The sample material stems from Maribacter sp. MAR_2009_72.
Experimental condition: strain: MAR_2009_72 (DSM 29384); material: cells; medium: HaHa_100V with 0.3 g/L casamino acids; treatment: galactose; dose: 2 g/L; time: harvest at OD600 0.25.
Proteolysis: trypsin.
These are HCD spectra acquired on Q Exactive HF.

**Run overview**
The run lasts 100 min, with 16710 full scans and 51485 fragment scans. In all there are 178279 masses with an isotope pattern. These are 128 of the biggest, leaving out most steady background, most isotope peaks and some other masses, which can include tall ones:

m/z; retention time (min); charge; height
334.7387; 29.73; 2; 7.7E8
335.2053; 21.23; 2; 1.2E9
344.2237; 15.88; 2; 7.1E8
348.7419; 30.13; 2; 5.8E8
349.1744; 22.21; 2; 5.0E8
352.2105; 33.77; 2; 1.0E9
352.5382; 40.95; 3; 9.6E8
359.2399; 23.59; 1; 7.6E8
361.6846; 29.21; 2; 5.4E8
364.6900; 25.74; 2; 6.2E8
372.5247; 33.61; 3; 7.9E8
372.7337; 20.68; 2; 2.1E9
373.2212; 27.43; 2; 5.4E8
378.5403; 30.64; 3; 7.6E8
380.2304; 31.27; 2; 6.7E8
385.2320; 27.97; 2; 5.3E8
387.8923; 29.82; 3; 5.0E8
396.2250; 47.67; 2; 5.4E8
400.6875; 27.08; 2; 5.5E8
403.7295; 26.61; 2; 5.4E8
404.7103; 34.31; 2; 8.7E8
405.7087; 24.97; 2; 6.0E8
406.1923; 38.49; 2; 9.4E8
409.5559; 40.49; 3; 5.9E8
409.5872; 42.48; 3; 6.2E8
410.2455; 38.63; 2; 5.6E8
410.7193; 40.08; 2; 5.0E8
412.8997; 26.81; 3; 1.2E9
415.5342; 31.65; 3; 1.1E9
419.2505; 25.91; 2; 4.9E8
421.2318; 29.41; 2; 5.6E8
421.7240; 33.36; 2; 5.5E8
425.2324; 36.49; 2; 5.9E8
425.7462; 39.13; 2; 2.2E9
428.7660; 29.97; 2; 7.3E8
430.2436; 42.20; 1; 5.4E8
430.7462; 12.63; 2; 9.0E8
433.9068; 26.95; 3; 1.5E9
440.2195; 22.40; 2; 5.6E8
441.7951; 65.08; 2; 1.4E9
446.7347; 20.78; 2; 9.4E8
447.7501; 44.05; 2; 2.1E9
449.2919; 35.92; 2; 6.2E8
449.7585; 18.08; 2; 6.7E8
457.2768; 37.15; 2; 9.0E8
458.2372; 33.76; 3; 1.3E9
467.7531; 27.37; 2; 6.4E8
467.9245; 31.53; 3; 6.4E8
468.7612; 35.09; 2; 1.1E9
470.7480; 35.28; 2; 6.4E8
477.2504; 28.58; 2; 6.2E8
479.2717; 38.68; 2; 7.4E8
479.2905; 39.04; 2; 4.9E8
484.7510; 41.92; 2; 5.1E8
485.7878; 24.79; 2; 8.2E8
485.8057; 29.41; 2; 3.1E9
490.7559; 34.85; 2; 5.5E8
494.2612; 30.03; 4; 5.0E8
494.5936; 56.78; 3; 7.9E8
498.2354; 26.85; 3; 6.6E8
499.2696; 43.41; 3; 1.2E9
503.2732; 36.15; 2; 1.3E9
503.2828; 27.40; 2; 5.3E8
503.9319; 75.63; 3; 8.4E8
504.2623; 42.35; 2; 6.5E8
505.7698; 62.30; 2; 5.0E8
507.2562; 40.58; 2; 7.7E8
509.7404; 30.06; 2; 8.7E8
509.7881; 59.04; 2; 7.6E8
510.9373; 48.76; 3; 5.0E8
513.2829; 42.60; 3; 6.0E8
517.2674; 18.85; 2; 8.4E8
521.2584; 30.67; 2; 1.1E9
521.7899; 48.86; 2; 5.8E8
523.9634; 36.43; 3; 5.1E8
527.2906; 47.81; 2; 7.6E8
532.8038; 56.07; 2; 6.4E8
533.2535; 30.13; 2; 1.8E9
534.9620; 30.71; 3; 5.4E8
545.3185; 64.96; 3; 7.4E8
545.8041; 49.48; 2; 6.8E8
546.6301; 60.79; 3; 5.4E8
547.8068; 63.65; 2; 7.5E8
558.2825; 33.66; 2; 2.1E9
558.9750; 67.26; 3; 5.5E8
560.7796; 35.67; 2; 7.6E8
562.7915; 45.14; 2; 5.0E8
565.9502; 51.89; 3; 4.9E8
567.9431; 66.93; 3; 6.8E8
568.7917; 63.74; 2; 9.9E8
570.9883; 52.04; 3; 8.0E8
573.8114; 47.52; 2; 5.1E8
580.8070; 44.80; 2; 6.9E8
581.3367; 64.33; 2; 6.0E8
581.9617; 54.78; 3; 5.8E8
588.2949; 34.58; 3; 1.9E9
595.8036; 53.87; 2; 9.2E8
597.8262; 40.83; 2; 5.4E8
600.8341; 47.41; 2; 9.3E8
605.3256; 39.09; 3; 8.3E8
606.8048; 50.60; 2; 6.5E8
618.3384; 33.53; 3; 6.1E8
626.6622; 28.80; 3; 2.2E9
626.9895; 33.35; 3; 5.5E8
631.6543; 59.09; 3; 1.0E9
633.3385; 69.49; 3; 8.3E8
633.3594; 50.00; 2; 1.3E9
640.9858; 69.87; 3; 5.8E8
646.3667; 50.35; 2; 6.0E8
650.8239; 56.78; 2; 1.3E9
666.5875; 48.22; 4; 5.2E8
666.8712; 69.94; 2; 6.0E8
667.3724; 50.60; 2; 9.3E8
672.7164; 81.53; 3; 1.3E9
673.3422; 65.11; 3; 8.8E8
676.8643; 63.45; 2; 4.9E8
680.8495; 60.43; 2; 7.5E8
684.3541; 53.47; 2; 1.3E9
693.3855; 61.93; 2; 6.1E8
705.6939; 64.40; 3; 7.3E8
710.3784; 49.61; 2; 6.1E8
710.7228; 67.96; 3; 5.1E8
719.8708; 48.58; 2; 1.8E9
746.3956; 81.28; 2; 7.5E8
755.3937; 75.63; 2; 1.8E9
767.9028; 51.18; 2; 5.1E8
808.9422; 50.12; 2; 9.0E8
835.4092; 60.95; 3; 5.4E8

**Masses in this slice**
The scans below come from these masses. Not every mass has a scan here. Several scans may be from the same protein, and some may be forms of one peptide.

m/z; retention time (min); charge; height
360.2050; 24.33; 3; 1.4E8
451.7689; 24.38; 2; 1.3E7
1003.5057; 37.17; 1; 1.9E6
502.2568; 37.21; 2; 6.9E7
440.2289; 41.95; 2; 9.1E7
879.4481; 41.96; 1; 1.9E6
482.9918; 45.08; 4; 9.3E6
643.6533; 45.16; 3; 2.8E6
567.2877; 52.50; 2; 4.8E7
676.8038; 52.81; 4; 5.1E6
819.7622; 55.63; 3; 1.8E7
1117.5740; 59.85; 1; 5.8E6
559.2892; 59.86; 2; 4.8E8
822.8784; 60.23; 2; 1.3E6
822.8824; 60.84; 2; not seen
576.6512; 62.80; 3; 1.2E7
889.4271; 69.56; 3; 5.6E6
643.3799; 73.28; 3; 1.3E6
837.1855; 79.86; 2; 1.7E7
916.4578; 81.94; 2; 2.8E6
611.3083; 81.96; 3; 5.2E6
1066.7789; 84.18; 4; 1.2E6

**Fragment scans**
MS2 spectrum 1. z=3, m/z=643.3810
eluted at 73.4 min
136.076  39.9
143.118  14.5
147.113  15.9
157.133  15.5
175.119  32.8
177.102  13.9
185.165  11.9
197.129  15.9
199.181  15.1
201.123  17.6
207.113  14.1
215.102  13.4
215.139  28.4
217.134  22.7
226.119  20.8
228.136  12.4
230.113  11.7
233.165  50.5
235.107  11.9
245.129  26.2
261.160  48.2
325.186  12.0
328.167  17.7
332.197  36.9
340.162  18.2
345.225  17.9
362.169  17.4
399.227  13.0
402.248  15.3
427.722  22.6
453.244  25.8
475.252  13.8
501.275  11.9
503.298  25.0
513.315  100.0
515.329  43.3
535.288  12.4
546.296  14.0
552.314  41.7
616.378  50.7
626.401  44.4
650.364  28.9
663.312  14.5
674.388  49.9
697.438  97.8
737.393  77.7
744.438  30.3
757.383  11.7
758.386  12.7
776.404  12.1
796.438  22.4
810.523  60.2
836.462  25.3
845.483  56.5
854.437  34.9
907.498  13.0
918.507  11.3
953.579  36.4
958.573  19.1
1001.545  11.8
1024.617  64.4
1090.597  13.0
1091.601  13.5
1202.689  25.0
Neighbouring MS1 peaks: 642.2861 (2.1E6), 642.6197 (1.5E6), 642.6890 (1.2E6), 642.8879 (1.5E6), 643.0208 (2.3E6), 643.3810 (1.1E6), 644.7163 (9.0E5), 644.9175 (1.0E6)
Ion assignments: no assignments
Best hit: unidentified

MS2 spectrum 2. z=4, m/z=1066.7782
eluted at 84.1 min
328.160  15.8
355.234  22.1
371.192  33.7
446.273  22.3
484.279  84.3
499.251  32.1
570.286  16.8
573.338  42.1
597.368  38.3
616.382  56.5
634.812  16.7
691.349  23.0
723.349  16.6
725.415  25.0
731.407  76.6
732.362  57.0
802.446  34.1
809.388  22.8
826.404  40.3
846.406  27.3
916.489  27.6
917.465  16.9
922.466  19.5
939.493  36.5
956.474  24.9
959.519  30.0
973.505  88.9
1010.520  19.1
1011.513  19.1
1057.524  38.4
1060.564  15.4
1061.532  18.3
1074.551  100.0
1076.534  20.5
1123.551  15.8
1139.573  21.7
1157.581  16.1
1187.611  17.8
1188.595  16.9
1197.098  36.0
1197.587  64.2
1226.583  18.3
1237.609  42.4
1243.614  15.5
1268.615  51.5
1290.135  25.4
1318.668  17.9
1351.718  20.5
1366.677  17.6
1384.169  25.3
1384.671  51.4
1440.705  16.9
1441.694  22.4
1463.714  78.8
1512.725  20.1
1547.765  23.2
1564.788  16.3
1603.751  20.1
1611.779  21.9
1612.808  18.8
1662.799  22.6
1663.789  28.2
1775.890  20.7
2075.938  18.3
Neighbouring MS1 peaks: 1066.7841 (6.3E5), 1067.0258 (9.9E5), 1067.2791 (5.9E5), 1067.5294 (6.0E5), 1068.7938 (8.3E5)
Ion assignments: int. NVN = 328.160, b5 = 499.251, y5 = 573.338, y7 = 731.407, b8-NH3 = 809.388, b8 = 826.404, b9-NH3 = 922.466, b9 = 939.493, y9 = 959.519, b10 = 1010.520, y10-NH3 = 1057.524, p-H2O++++ = 1061.532, y10 = 1074.551, y20++ = 1123.551, b11 = 1139.573, y11 = 1187.611, y21++ = 1197.098, y22-H2O++ = 1237.609, b12 = 1268.615, y23++ = 1290.135, y12 = 1318.668, y25++ = 1384.169, y25++ isotope = 1384.671, y26++ = 1440.705, y14 = 1547.765, y15 = 1662.799, y15 isotope = 1663.789, y16 = 1775.890
Best hit: AVDNVNNVIAEEILGMSVFDQNLLDQTMIDLDGTPNKSK picked at isotope +3 [confident]

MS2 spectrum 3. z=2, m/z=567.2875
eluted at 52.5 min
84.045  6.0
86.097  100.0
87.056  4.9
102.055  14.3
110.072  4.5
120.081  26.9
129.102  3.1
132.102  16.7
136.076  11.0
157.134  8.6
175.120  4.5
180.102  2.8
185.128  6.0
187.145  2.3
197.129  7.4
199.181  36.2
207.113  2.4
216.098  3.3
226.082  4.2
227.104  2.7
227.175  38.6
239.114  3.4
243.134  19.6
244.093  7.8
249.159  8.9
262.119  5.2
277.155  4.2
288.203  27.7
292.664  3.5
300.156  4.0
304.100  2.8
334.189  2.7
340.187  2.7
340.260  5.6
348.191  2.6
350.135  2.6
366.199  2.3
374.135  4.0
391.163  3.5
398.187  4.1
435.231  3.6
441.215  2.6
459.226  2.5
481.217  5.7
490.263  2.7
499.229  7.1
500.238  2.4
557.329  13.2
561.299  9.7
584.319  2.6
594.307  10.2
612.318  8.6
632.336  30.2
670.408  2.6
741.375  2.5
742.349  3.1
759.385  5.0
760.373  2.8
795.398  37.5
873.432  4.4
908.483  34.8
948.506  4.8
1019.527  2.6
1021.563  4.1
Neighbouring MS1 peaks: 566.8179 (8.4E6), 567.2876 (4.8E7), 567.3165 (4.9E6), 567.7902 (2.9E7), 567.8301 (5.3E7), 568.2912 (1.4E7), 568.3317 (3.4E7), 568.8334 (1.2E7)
Ion assignments: E-H2O immonium = 84.045, L/I immonium = 86.097, N immonium = 87.056, E immonium = 102.055, H immonium = 110.072, F immonium = 120.081, y1 = 132.102, b2-CH4SO = 197.129, y2-H2O = 243.134, b3-CH4SO = 334.189, int. FNE = 391.163, b3 = 398.187, b4-H2O = 481.217, b4 = 499.229, a5 = 584.319, b5-H2O = 594.307, b5 = 612.318, b6-H2O = 741.375, b6 = 759.385, b7 = 873.432
Best hit: LM(+15.99)HTIFNEL [confident]
Protein: Lrp/AsnC family transcriptional regulator, regulator for asnA, asnC and gidA (SAMN05192540_2944, A0A1H4RRN3, Maribacter dokdonensis)

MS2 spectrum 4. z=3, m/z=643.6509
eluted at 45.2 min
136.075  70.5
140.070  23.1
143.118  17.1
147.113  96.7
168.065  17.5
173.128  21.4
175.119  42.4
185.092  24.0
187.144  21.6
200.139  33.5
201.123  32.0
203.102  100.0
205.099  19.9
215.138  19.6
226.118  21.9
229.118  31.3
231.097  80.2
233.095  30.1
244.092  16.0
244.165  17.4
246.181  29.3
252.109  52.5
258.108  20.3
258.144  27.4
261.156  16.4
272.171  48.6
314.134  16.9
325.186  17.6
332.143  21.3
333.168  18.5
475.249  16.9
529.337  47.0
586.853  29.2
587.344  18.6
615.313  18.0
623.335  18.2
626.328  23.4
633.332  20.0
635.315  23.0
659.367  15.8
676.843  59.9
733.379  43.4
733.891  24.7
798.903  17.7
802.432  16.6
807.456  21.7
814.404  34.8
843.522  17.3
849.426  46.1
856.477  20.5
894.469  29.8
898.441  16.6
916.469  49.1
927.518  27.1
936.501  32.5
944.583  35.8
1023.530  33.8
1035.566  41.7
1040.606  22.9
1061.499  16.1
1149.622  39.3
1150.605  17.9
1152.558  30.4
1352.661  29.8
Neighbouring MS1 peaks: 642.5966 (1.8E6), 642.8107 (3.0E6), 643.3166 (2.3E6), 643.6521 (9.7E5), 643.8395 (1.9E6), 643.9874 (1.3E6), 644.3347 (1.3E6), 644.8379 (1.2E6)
Ion assignments: y1 = 175.119, a2 = 203.102, b2 = 231.097, b3-H2O = 314.134, b3 = 332.143, y10++ = 633.332, y11++ = 676.843, y12++ = 733.379, y13++ = 798.903, y6 = 807.456, y14++ = 849.426, y7 = 894.469, y8 = 1023.530, y9 = 1152.558, y11 = 1352.661
Best hit: TETMISLEESFNDKKR picked at isotope +1 [confident]
Protein: Lrp/AsnC family transcriptional regulator, regulator for asnA, asnC and gidA (SAMN05192540_2944, A0A1H4RRN3, Maribacter dokdonensis)

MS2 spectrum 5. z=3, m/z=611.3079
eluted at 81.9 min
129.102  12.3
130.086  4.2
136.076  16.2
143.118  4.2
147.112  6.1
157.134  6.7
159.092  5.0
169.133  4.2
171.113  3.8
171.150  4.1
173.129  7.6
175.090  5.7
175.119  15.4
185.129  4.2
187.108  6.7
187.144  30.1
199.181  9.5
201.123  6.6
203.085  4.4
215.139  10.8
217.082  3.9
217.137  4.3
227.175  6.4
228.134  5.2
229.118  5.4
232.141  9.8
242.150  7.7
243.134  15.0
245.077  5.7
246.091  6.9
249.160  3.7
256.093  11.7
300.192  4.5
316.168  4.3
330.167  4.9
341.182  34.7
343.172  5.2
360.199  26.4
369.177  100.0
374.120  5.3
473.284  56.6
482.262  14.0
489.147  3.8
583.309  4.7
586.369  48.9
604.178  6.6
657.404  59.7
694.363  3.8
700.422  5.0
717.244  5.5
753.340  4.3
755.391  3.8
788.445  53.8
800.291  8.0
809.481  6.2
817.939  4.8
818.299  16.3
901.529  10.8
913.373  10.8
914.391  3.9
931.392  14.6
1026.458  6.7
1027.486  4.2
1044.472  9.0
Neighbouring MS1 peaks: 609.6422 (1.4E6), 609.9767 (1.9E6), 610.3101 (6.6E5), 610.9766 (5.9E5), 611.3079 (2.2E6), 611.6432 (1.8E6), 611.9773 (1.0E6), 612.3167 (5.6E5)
Ion assignments: int. AL-CO = 157.134, int. MA-CO = 175.090, y1 = 175.119, int. AL = 185.129, a2 = 187.144, int. LL-CO = 199.181, int. LD-CO = 201.123, int. MA = 203.085, b2 = 215.139, int. DE-CO = 217.082, int. LL = 227.175, int. LD = 229.118, y2 = 232.141, int. IQ = 242.150, int. DE = 245.077, int. LMA = 316.168, b3 = 330.167, y3-NH3 = 343.172, y3 = 360.199, int. DEE = 374.120, y4 = 473.284, int. DEED = 489.147, y5 = 586.369, y6 = 657.404, y7 = 788.445, b7-H2O = 800.291, b7 = 818.299, y8 = 901.529, b8-H2O = 913.373, b8 = 931.392, b9-H2O = 1026.458, b9 = 1044.472
Best hit: TLDEEDDLLMALIQGR [confident]

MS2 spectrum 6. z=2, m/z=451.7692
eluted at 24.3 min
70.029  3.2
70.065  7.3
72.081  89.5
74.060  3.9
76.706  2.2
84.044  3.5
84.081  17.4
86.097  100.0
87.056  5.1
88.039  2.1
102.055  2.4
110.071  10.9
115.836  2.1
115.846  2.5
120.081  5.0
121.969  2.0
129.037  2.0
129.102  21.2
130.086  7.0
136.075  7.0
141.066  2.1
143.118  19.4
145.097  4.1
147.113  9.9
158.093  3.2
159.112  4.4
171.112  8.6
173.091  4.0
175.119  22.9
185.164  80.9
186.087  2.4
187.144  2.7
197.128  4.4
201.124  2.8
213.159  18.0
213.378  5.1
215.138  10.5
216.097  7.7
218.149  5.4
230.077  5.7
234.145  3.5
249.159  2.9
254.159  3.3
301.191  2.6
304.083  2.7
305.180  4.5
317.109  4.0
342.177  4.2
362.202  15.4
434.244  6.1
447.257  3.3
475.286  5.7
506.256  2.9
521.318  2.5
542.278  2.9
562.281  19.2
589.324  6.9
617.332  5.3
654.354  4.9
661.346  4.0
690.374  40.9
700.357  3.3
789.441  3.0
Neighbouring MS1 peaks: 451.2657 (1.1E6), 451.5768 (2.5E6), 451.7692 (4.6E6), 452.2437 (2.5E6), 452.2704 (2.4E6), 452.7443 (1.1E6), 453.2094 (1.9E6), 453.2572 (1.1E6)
Ion assignments: V immonium = 72.081, T immonium = 74.060, K-NH3 immonium = 84.081, L/I immonium = 86.097, N immonium = 87.056, y1-H2O = 129.102, y1-NH3 = 130.086, int. IG-CO = 143.118, y1 = 147.113, int. IG = 171.112, y4-NH3++ = 173.091, a2 = 185.164, int. VT = 201.124, b2 = 213.159, int. TN = 216.097, y3 = 305.180, int. NIGG = 342.177, y4 = 362.202, y5 = 475.286, y6 = 589.324, y7 = 690.374, y8 = 789.441
Best hit: LVTNIGGTK [confident]

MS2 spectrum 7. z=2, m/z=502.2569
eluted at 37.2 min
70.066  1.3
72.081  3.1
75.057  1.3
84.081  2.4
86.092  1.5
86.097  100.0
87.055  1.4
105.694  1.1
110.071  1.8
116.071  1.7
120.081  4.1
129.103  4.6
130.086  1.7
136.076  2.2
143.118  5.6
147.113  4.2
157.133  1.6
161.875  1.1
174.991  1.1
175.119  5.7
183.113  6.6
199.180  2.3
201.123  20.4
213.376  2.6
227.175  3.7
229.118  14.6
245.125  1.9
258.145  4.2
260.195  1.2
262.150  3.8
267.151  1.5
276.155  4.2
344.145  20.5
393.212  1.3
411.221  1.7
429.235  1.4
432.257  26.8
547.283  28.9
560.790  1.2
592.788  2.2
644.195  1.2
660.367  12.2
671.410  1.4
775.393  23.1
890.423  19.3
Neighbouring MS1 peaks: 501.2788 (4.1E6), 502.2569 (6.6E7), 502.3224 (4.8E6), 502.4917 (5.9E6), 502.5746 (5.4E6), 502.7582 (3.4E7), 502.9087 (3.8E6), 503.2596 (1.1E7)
Ion assignments: L/I immonium = 86.097, y1 = 175.119, a2 = 201.123, b2 = 229.118, y2-NH3 = 245.125, int. GIS = 258.145, y2 = 262.150, b3 = 344.145, y4 = 432.257, y5 = 547.283, y6 = 660.367, y7 = 775.393, y8 = 890.423
Best hit: IDDIDGISR [confident]
Protein: Lrp/AsnC family transcriptional regulator, regulator for asnA, asnC and gidA (SAMN05192540_2944, A0A1H4RRN3, Maribacter dokdonensis)

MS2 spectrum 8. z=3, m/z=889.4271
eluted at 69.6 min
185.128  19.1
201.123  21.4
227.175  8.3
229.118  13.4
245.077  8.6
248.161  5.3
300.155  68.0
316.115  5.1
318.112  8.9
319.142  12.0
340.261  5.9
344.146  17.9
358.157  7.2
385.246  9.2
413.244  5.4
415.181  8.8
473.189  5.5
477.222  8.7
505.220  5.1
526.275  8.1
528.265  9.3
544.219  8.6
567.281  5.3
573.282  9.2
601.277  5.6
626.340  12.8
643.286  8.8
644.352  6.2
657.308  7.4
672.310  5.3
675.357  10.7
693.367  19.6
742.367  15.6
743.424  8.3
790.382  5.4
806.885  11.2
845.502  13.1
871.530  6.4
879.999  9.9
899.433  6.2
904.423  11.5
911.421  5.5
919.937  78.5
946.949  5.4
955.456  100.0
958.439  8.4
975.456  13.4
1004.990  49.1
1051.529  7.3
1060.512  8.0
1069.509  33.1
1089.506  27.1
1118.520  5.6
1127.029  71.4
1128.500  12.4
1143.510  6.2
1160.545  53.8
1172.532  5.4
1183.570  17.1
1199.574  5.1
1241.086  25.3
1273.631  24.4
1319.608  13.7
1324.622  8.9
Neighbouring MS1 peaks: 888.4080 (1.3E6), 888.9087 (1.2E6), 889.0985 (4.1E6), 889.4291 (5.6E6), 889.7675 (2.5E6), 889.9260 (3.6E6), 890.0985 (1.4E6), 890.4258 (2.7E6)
Ion assignments: b2 = 185.128, int. LD-CO = 201.123, int. LD = 229.118, int. DE = 245.077, b3 = 300.155, int. EEG = 316.115, int. DID = 344.146, a4 = 385.246, b4 = 413.244, int. DEVA = 415.181, int. DIDE = 473.189, b5 = 528.265, b6 = 657.308, y6-H2O = 675.357, y6 = 693.367, y13++ = 742.367, y7-H2O = 790.382, y14++ = 806.885, y16-NH3++ = 911.421, y16++ = 919.937, y17-NH3++ = 946.949, y17++ = 955.456, y18++ = 1004.990, y9 = 1051.529, y19-H2O++ = 1060.512, y19++ = 1069.509, y20-NH3++ = 1118.520, y20++ = 1127.029, y21++ = 1183.570, y22++ = 1241.086
Best hit: ALDIDEVAPEEGLFDRSDNVSFAR picked at isotope +1 [probable]

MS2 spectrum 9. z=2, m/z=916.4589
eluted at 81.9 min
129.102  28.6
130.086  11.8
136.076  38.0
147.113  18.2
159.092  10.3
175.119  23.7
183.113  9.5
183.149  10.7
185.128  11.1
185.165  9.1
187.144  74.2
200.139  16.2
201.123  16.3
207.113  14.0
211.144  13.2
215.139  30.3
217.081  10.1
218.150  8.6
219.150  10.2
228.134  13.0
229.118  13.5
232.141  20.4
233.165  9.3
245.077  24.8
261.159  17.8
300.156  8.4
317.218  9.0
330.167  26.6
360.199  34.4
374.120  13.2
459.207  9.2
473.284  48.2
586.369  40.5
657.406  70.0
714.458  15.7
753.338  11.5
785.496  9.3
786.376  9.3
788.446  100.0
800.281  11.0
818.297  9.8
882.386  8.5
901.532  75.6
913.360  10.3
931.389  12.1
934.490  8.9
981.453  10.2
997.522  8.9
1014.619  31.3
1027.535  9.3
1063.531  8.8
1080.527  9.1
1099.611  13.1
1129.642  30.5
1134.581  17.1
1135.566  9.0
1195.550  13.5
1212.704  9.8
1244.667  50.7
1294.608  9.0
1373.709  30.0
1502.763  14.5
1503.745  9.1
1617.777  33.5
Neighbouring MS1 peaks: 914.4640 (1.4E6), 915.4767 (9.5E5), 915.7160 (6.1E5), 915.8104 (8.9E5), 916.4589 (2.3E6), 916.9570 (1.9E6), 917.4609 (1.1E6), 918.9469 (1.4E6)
Same neutral mass as scan 5, in a different charge state and at about the same time. The peaks in common include that scan's y1, y2, y3, y4, y5, y6, y7 and y8.
Ion assignments: y1 = 175.119, int. AL = 185.128, a2 = 187.144, int. LD-CO = 201.123, b2 = 215.139, int. DE-CO = 217.081, int. LD = 229.118, y2 = 232.141, int. DE = 245.077, b3 = 330.167, y3 = 360.199, int. DEE = 374.120, b4 = 459.207, y4 = 473.284, y5 = 586.369, y6 = 657.406, y7 = 788.446, b7 = 818.297, y8 = 901.532, b8 = 931.389, y9 = 1014.619, y10 = 1129.642, y11 = 1244.667, y12 = 1373.709, y13 = 1502.763, y14 = 1617.777
Best hit: TLDEEDDLLMALIQGR [confident]

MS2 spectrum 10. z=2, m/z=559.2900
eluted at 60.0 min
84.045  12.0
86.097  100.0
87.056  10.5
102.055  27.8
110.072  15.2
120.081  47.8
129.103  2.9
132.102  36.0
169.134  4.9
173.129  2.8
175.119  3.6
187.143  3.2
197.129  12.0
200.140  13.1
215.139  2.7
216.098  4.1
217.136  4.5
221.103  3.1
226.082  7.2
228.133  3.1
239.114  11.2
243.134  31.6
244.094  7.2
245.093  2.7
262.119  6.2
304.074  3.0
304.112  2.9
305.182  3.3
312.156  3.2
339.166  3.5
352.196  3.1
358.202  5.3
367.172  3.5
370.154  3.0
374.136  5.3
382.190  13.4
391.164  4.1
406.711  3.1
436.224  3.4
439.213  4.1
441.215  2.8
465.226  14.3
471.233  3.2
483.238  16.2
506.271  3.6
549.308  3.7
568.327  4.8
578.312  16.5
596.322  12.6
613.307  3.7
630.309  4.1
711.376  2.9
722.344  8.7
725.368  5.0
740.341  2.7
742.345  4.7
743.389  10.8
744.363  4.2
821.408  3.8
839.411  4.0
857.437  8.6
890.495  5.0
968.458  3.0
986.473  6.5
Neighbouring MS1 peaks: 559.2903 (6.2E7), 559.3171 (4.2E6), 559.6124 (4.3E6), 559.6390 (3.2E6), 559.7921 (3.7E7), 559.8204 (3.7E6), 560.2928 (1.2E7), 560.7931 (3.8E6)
Against scan 3, this peptide measures about 16.00 Da lighter. Shared peaks include that scan's y1. Shifted by that mass: scan 3's b3 to 382.190, b4 to 483.238, b5 to 596.322, b6 to 743.389, b7 to 857.437.
Ion assignments: E-H2O immonium = 84.045, L/I immonium = 86.097, N immonium = 87.056, E immonium = 102.055, H immonium = 110.072, F immonium = 120.081, y1 = 132.102, int. TI-CO = 187.143, int. TI-H2O = 197.129, int. TI = 215.139, int. NE-CO = 216.098, a2 = 217.136, int. HT-H2O = 221.103, int. NE-H2O = 226.082, int. HT = 239.114, y2-H2O = 243.134, int. NE = 244.094, int. FN = 262.119, int. HTI = 352.196, int. MHT = 370.154, b3 = 382.190, b4-H2O = 465.226, b4 = 483.238, a5 = 568.327, b5-H2O = 578.312, b5 = 596.322, b6 = 743.389, b7 = 857.437, b8-H2O = 968.458, b8 = 986.473
Best hit: LMHTIFNEL [confident]
Protein: Lrp/AsnC family transcriptional regulator, regulator for asnA, asnC and gidA (SAMN05192540_2944, A0A1H4RRN3, Maribacter dokdonensis)

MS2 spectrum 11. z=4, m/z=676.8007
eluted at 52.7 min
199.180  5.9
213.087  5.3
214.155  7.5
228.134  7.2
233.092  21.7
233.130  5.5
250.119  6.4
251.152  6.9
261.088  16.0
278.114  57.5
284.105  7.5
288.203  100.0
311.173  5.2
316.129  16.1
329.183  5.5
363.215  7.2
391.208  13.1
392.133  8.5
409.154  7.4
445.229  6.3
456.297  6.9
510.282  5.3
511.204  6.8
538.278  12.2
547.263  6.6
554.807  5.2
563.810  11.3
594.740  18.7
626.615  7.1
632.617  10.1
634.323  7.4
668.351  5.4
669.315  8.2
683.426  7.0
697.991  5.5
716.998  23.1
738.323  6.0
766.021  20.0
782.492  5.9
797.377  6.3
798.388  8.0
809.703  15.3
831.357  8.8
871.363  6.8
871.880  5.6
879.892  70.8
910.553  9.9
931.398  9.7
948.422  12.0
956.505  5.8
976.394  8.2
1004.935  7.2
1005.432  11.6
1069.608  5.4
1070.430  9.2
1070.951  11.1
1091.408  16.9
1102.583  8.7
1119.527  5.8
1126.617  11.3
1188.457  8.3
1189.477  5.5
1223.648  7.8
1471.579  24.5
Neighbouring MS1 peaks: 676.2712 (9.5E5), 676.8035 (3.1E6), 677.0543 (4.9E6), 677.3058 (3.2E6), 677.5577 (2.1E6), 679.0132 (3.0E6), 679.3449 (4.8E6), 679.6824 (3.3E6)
Ion assignments: a2 = 250.119, b2-NH3 = 261.088, b2 = 278.114, y2 = 288.203, int. GPVH = 391.208, b3 = 409.154, y7++ = 445.229, y15+++ = 632.617, y17+++ = 697.991, y18+++ = 716.998, y12++ = 738.323, y19+++ = 766.021, y20+++ = 809.703, y14++ = 879.892, y15++ = 948.422
Best hit: YNMFGPVHPWNNENDNTRDDLR [probable]

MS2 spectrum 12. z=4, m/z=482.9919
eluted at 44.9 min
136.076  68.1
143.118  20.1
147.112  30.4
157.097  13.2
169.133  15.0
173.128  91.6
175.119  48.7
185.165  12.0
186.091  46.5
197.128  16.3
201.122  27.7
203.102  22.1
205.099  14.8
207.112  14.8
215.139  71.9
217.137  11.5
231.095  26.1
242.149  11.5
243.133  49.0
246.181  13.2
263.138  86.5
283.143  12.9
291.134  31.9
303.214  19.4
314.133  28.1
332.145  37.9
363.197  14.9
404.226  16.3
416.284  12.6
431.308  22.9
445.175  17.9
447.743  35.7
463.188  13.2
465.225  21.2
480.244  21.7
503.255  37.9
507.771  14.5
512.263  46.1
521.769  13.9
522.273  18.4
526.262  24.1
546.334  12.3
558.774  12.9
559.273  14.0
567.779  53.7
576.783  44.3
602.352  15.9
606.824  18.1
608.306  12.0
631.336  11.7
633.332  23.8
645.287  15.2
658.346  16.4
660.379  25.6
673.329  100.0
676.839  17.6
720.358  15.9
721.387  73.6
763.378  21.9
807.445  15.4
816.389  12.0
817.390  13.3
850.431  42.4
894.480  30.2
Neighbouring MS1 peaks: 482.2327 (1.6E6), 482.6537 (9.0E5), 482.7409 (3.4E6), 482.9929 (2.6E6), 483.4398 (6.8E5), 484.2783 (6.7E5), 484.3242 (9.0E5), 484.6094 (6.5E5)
Ion assignments: y1 = 175.119, a2 = 203.102, b2 = 231.095, y2 = 303.214, b3-H2O = 314.133, b3 = 332.145, y6++ = 404.226, y3 = 431.308, b4-H2O = 445.175, y7++ = 447.743, b4 = 463.188, y8-H2O++ = 503.255, y8++ = 512.263, y4 = 546.334, y9-H2O++ = 567.779, y9++ = 576.783, y10++ = 633.332, b6-H2O = 645.287, y5 = 660.379, y11++ = 676.839, y6 = 807.445, y7 = 894.480
Best hit: TETMISLEESFNDKKR picked at isotope +1 [confident]
Protein: Lrp/AsnC family transcriptional regulator, regulator for asnA, asnC and gidA (SAMN05192540_2944, A0A1H4RRN3, Maribacter dokdonensis)

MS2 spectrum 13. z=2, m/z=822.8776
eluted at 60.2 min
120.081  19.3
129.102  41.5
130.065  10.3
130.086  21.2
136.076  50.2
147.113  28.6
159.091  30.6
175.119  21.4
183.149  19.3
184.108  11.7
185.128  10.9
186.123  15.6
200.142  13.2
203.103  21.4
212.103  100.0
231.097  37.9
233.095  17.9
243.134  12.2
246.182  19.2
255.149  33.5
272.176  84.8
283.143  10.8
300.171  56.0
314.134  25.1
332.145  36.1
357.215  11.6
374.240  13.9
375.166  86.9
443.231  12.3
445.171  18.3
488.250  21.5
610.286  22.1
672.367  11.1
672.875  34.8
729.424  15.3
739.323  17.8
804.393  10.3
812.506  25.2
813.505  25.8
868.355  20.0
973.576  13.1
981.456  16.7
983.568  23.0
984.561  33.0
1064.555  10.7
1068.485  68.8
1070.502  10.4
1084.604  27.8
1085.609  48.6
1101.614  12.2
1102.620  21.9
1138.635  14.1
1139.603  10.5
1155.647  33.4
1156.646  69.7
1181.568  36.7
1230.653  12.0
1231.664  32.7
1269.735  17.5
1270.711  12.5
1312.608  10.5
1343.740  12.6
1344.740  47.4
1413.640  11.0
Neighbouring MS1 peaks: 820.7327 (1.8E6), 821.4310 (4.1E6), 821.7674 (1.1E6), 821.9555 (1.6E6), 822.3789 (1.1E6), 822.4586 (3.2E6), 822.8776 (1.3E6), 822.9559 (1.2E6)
Ion assignments: F immonium = 120.081, y1-H2O = 129.102, y1-NH3 = 130.086, y1 = 147.113, a2 = 203.103, b2 = 231.097, b3-H2O = 314.134, b3 = 332.145, b4-H2O = 445.171, y5 = 610.286, y6 = 739.323, y8 = 981.456, y9 = 1068.485, y10 = 1181.568, y11 = 1312.608
Best hit: TETMISLEESFNDK picked at isotope +1 [confident]
Protein: Lrp/AsnC family transcriptional regulator, regulator for asnA, asnC and gidA (SAMN05192540_2944, A0A1H4RRN3, Maribacter dokdonensis)

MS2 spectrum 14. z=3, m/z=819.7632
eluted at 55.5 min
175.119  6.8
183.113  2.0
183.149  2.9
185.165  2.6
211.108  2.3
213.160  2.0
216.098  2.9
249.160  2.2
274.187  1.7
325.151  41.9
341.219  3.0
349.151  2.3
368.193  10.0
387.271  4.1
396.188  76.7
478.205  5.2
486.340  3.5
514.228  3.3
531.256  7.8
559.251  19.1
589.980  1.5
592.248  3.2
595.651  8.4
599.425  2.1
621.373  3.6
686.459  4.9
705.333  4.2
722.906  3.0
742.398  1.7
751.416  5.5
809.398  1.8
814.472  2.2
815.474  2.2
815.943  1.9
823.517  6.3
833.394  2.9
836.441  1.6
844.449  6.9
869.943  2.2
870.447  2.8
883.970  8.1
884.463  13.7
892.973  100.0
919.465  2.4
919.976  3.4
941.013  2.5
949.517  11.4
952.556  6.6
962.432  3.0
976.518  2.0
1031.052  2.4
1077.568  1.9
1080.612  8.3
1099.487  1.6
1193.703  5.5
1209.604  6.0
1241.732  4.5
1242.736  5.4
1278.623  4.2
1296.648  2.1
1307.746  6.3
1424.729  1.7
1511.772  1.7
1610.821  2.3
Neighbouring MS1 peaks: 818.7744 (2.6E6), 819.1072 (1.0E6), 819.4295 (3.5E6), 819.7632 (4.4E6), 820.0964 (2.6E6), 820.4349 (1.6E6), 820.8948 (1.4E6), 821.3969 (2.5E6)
Ion assignments: no assignments
Best hit: unidentified

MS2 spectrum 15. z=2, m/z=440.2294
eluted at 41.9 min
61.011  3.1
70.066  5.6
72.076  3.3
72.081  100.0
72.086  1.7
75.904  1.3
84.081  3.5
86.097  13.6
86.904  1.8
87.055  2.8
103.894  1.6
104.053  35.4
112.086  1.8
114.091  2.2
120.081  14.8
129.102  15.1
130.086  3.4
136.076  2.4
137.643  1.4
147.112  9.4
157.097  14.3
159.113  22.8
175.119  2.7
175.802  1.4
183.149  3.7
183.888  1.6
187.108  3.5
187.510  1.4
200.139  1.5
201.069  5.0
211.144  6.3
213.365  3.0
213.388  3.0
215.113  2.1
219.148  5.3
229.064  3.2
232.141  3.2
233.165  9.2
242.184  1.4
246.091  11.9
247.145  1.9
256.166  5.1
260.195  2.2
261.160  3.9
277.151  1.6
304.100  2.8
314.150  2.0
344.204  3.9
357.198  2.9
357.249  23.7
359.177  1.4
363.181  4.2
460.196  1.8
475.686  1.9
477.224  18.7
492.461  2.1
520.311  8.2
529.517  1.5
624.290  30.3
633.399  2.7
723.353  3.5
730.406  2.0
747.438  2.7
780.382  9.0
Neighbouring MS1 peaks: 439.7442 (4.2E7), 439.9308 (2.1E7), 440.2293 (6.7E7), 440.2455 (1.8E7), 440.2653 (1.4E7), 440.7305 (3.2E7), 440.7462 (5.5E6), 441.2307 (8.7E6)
Ion assignments: V immonium = 72.081, N immonium = 87.055, M immonium = 104.053, R-NH3 immonium = 112.086, F immonium = 120.081, a2 = 129.102, b2 = 157.097, y1 = 175.119, y2-NH3 = 215.113, int. VF-CO = 219.148, y2 = 232.141, int. VF = 247.145, b3 = 256.166, y3 = 363.181, y4-NH3 = 460.196, y4 = 477.224, y5 = 624.290, y7 = 780.382
Best hit: VGVFNMGR [confident]
Likely also present: MNIYPLK (2+), giving y1 = 147.112, b2 = 246.091, y2 = 260.195, y3 = 357.249, b3 = 359.177, y4 = 520.311, y5 = 633.399, y6 = 747.438

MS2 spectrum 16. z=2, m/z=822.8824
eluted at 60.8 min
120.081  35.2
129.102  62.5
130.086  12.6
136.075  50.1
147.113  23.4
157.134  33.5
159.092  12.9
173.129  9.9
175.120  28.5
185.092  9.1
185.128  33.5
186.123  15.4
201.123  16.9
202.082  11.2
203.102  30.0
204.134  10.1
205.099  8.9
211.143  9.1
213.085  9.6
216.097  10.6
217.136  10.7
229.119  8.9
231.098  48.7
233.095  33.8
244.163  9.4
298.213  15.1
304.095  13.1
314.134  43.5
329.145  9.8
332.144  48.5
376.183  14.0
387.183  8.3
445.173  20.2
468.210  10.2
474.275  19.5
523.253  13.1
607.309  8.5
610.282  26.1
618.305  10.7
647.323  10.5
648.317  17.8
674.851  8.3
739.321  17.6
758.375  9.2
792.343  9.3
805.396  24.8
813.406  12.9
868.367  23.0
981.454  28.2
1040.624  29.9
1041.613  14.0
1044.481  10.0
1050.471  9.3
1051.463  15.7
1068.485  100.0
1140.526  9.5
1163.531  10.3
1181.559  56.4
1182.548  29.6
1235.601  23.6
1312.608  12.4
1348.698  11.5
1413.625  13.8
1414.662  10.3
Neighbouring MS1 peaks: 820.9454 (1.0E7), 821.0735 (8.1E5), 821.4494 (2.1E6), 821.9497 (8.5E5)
Ion assignments: F immonium = 120.081, y1-H2O = 129.102, y1-NH3 = 130.086, y1 = 147.113, int. IS-CO = 173.129, int. IS = 201.123, a2 = 203.102, int. TM-CO = 205.099, b2-H2O = 213.085, b2 = 231.098, int. TM = 233.095, b3-H2O = 314.134, b3 = 332.144, y3 = 376.183, b4-H2O = 445.173, y4 = 523.253, y5 = 610.282, y6 = 739.321, b7-H2O = 758.375, y7 = 868.367, y8 = 981.454, y9-H2O = 1050.471, y9-NH3 = 1051.463, y9 = 1068.485, y10 = 1181.559, y11 = 1312.608
Best hit: TETMISLEESFNDK picked at isotope +1 [confident]
Protein: Lrp/AsnC family transcriptional regulator, regulator for asnA, asnC and gidA (SAMN05192540_2944, A0A1H4RRN3, Maribacter dokdonensis)

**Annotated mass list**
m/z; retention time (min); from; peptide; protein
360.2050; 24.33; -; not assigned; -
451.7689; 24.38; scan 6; LVTNIGGTK; -
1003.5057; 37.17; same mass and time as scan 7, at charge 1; IDDIDGISR; Lrp/AsnC family transcriptional regulator, regulator for asnA, asnC and gidA (A0A1H4RRN3)
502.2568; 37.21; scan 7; IDDIDGISR; Lrp/AsnC family transcriptional regulator, regulator for asnA, asnC and gidA (A0A1H4RRN3)
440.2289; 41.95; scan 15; VGVFNMGR; -
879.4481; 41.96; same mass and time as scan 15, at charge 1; VGVFNMGR; -
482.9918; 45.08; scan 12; TETMISLEESFNDKKR picked at isotope +1; Lrp/AsnC family transcriptional regulator, regulator for asnA, asnC and gidA (A0A1H4RRN3)
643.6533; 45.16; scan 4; TETMISLEESFNDKKR picked at isotope +1; Lrp/AsnC family transcriptional regulator, regulator for asnA, asnC and gidA (A0A1H4RRN3)
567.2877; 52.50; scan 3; LM(+15.99)HTIFNEL; Lrp/AsnC family transcriptional regulator, regulator for asnA, asnC and gidA (A0A1H4RRN3)
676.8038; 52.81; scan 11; YNMFGPVHPWNNENDNTRDDLR; -
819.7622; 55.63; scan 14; not assigned; -
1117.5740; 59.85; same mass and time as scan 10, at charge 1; LMHTIFNEL; Lrp/AsnC family transcriptional regulator, regulator for asnA, asnC and gidA (A0A1H4RRN3)
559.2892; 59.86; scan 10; LMHTIFNEL; Lrp/AsnC family transcriptional regulator, regulator for asnA, asnC and gidA (A0A1H4RRN3)
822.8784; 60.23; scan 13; TETMISLEESFNDK picked at isotope +1; Lrp/AsnC family transcriptional regulator, regulator for asnA, asnC and gidA (A0A1H4RRN3)
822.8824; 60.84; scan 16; TETMISLEESFNDK picked at isotope +1; Lrp/AsnC family transcriptional regulator, regulator for asnA, asnC and gidA (A0A1H4RRN3)
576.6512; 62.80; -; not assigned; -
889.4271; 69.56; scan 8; ALDIDEVAPEEGLFDRSDNVSFAR picked at isotope +1; -
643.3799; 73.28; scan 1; not assigned; -
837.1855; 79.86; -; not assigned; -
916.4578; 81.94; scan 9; TLDEEDDLLMALIQGR; -
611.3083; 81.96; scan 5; TLDEEDDLLMALIQGR; -
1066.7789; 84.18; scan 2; AVDNVNNVIAEEILGMSVFDQNLLDQTMIDLDGTPNKSK picked at isotope +3; -

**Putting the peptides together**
- Scans 3, 4, 7, 10, 12, 13 and 16: 4 peptides of Lrp/AsnC family transcriptional regulator, regulator for asnA, asnC and gidA (SAMN05192540_2944, A0A1H4RRN3, Maribacter dokdonensis). These scans cover residues 126-159 of its 159 residues.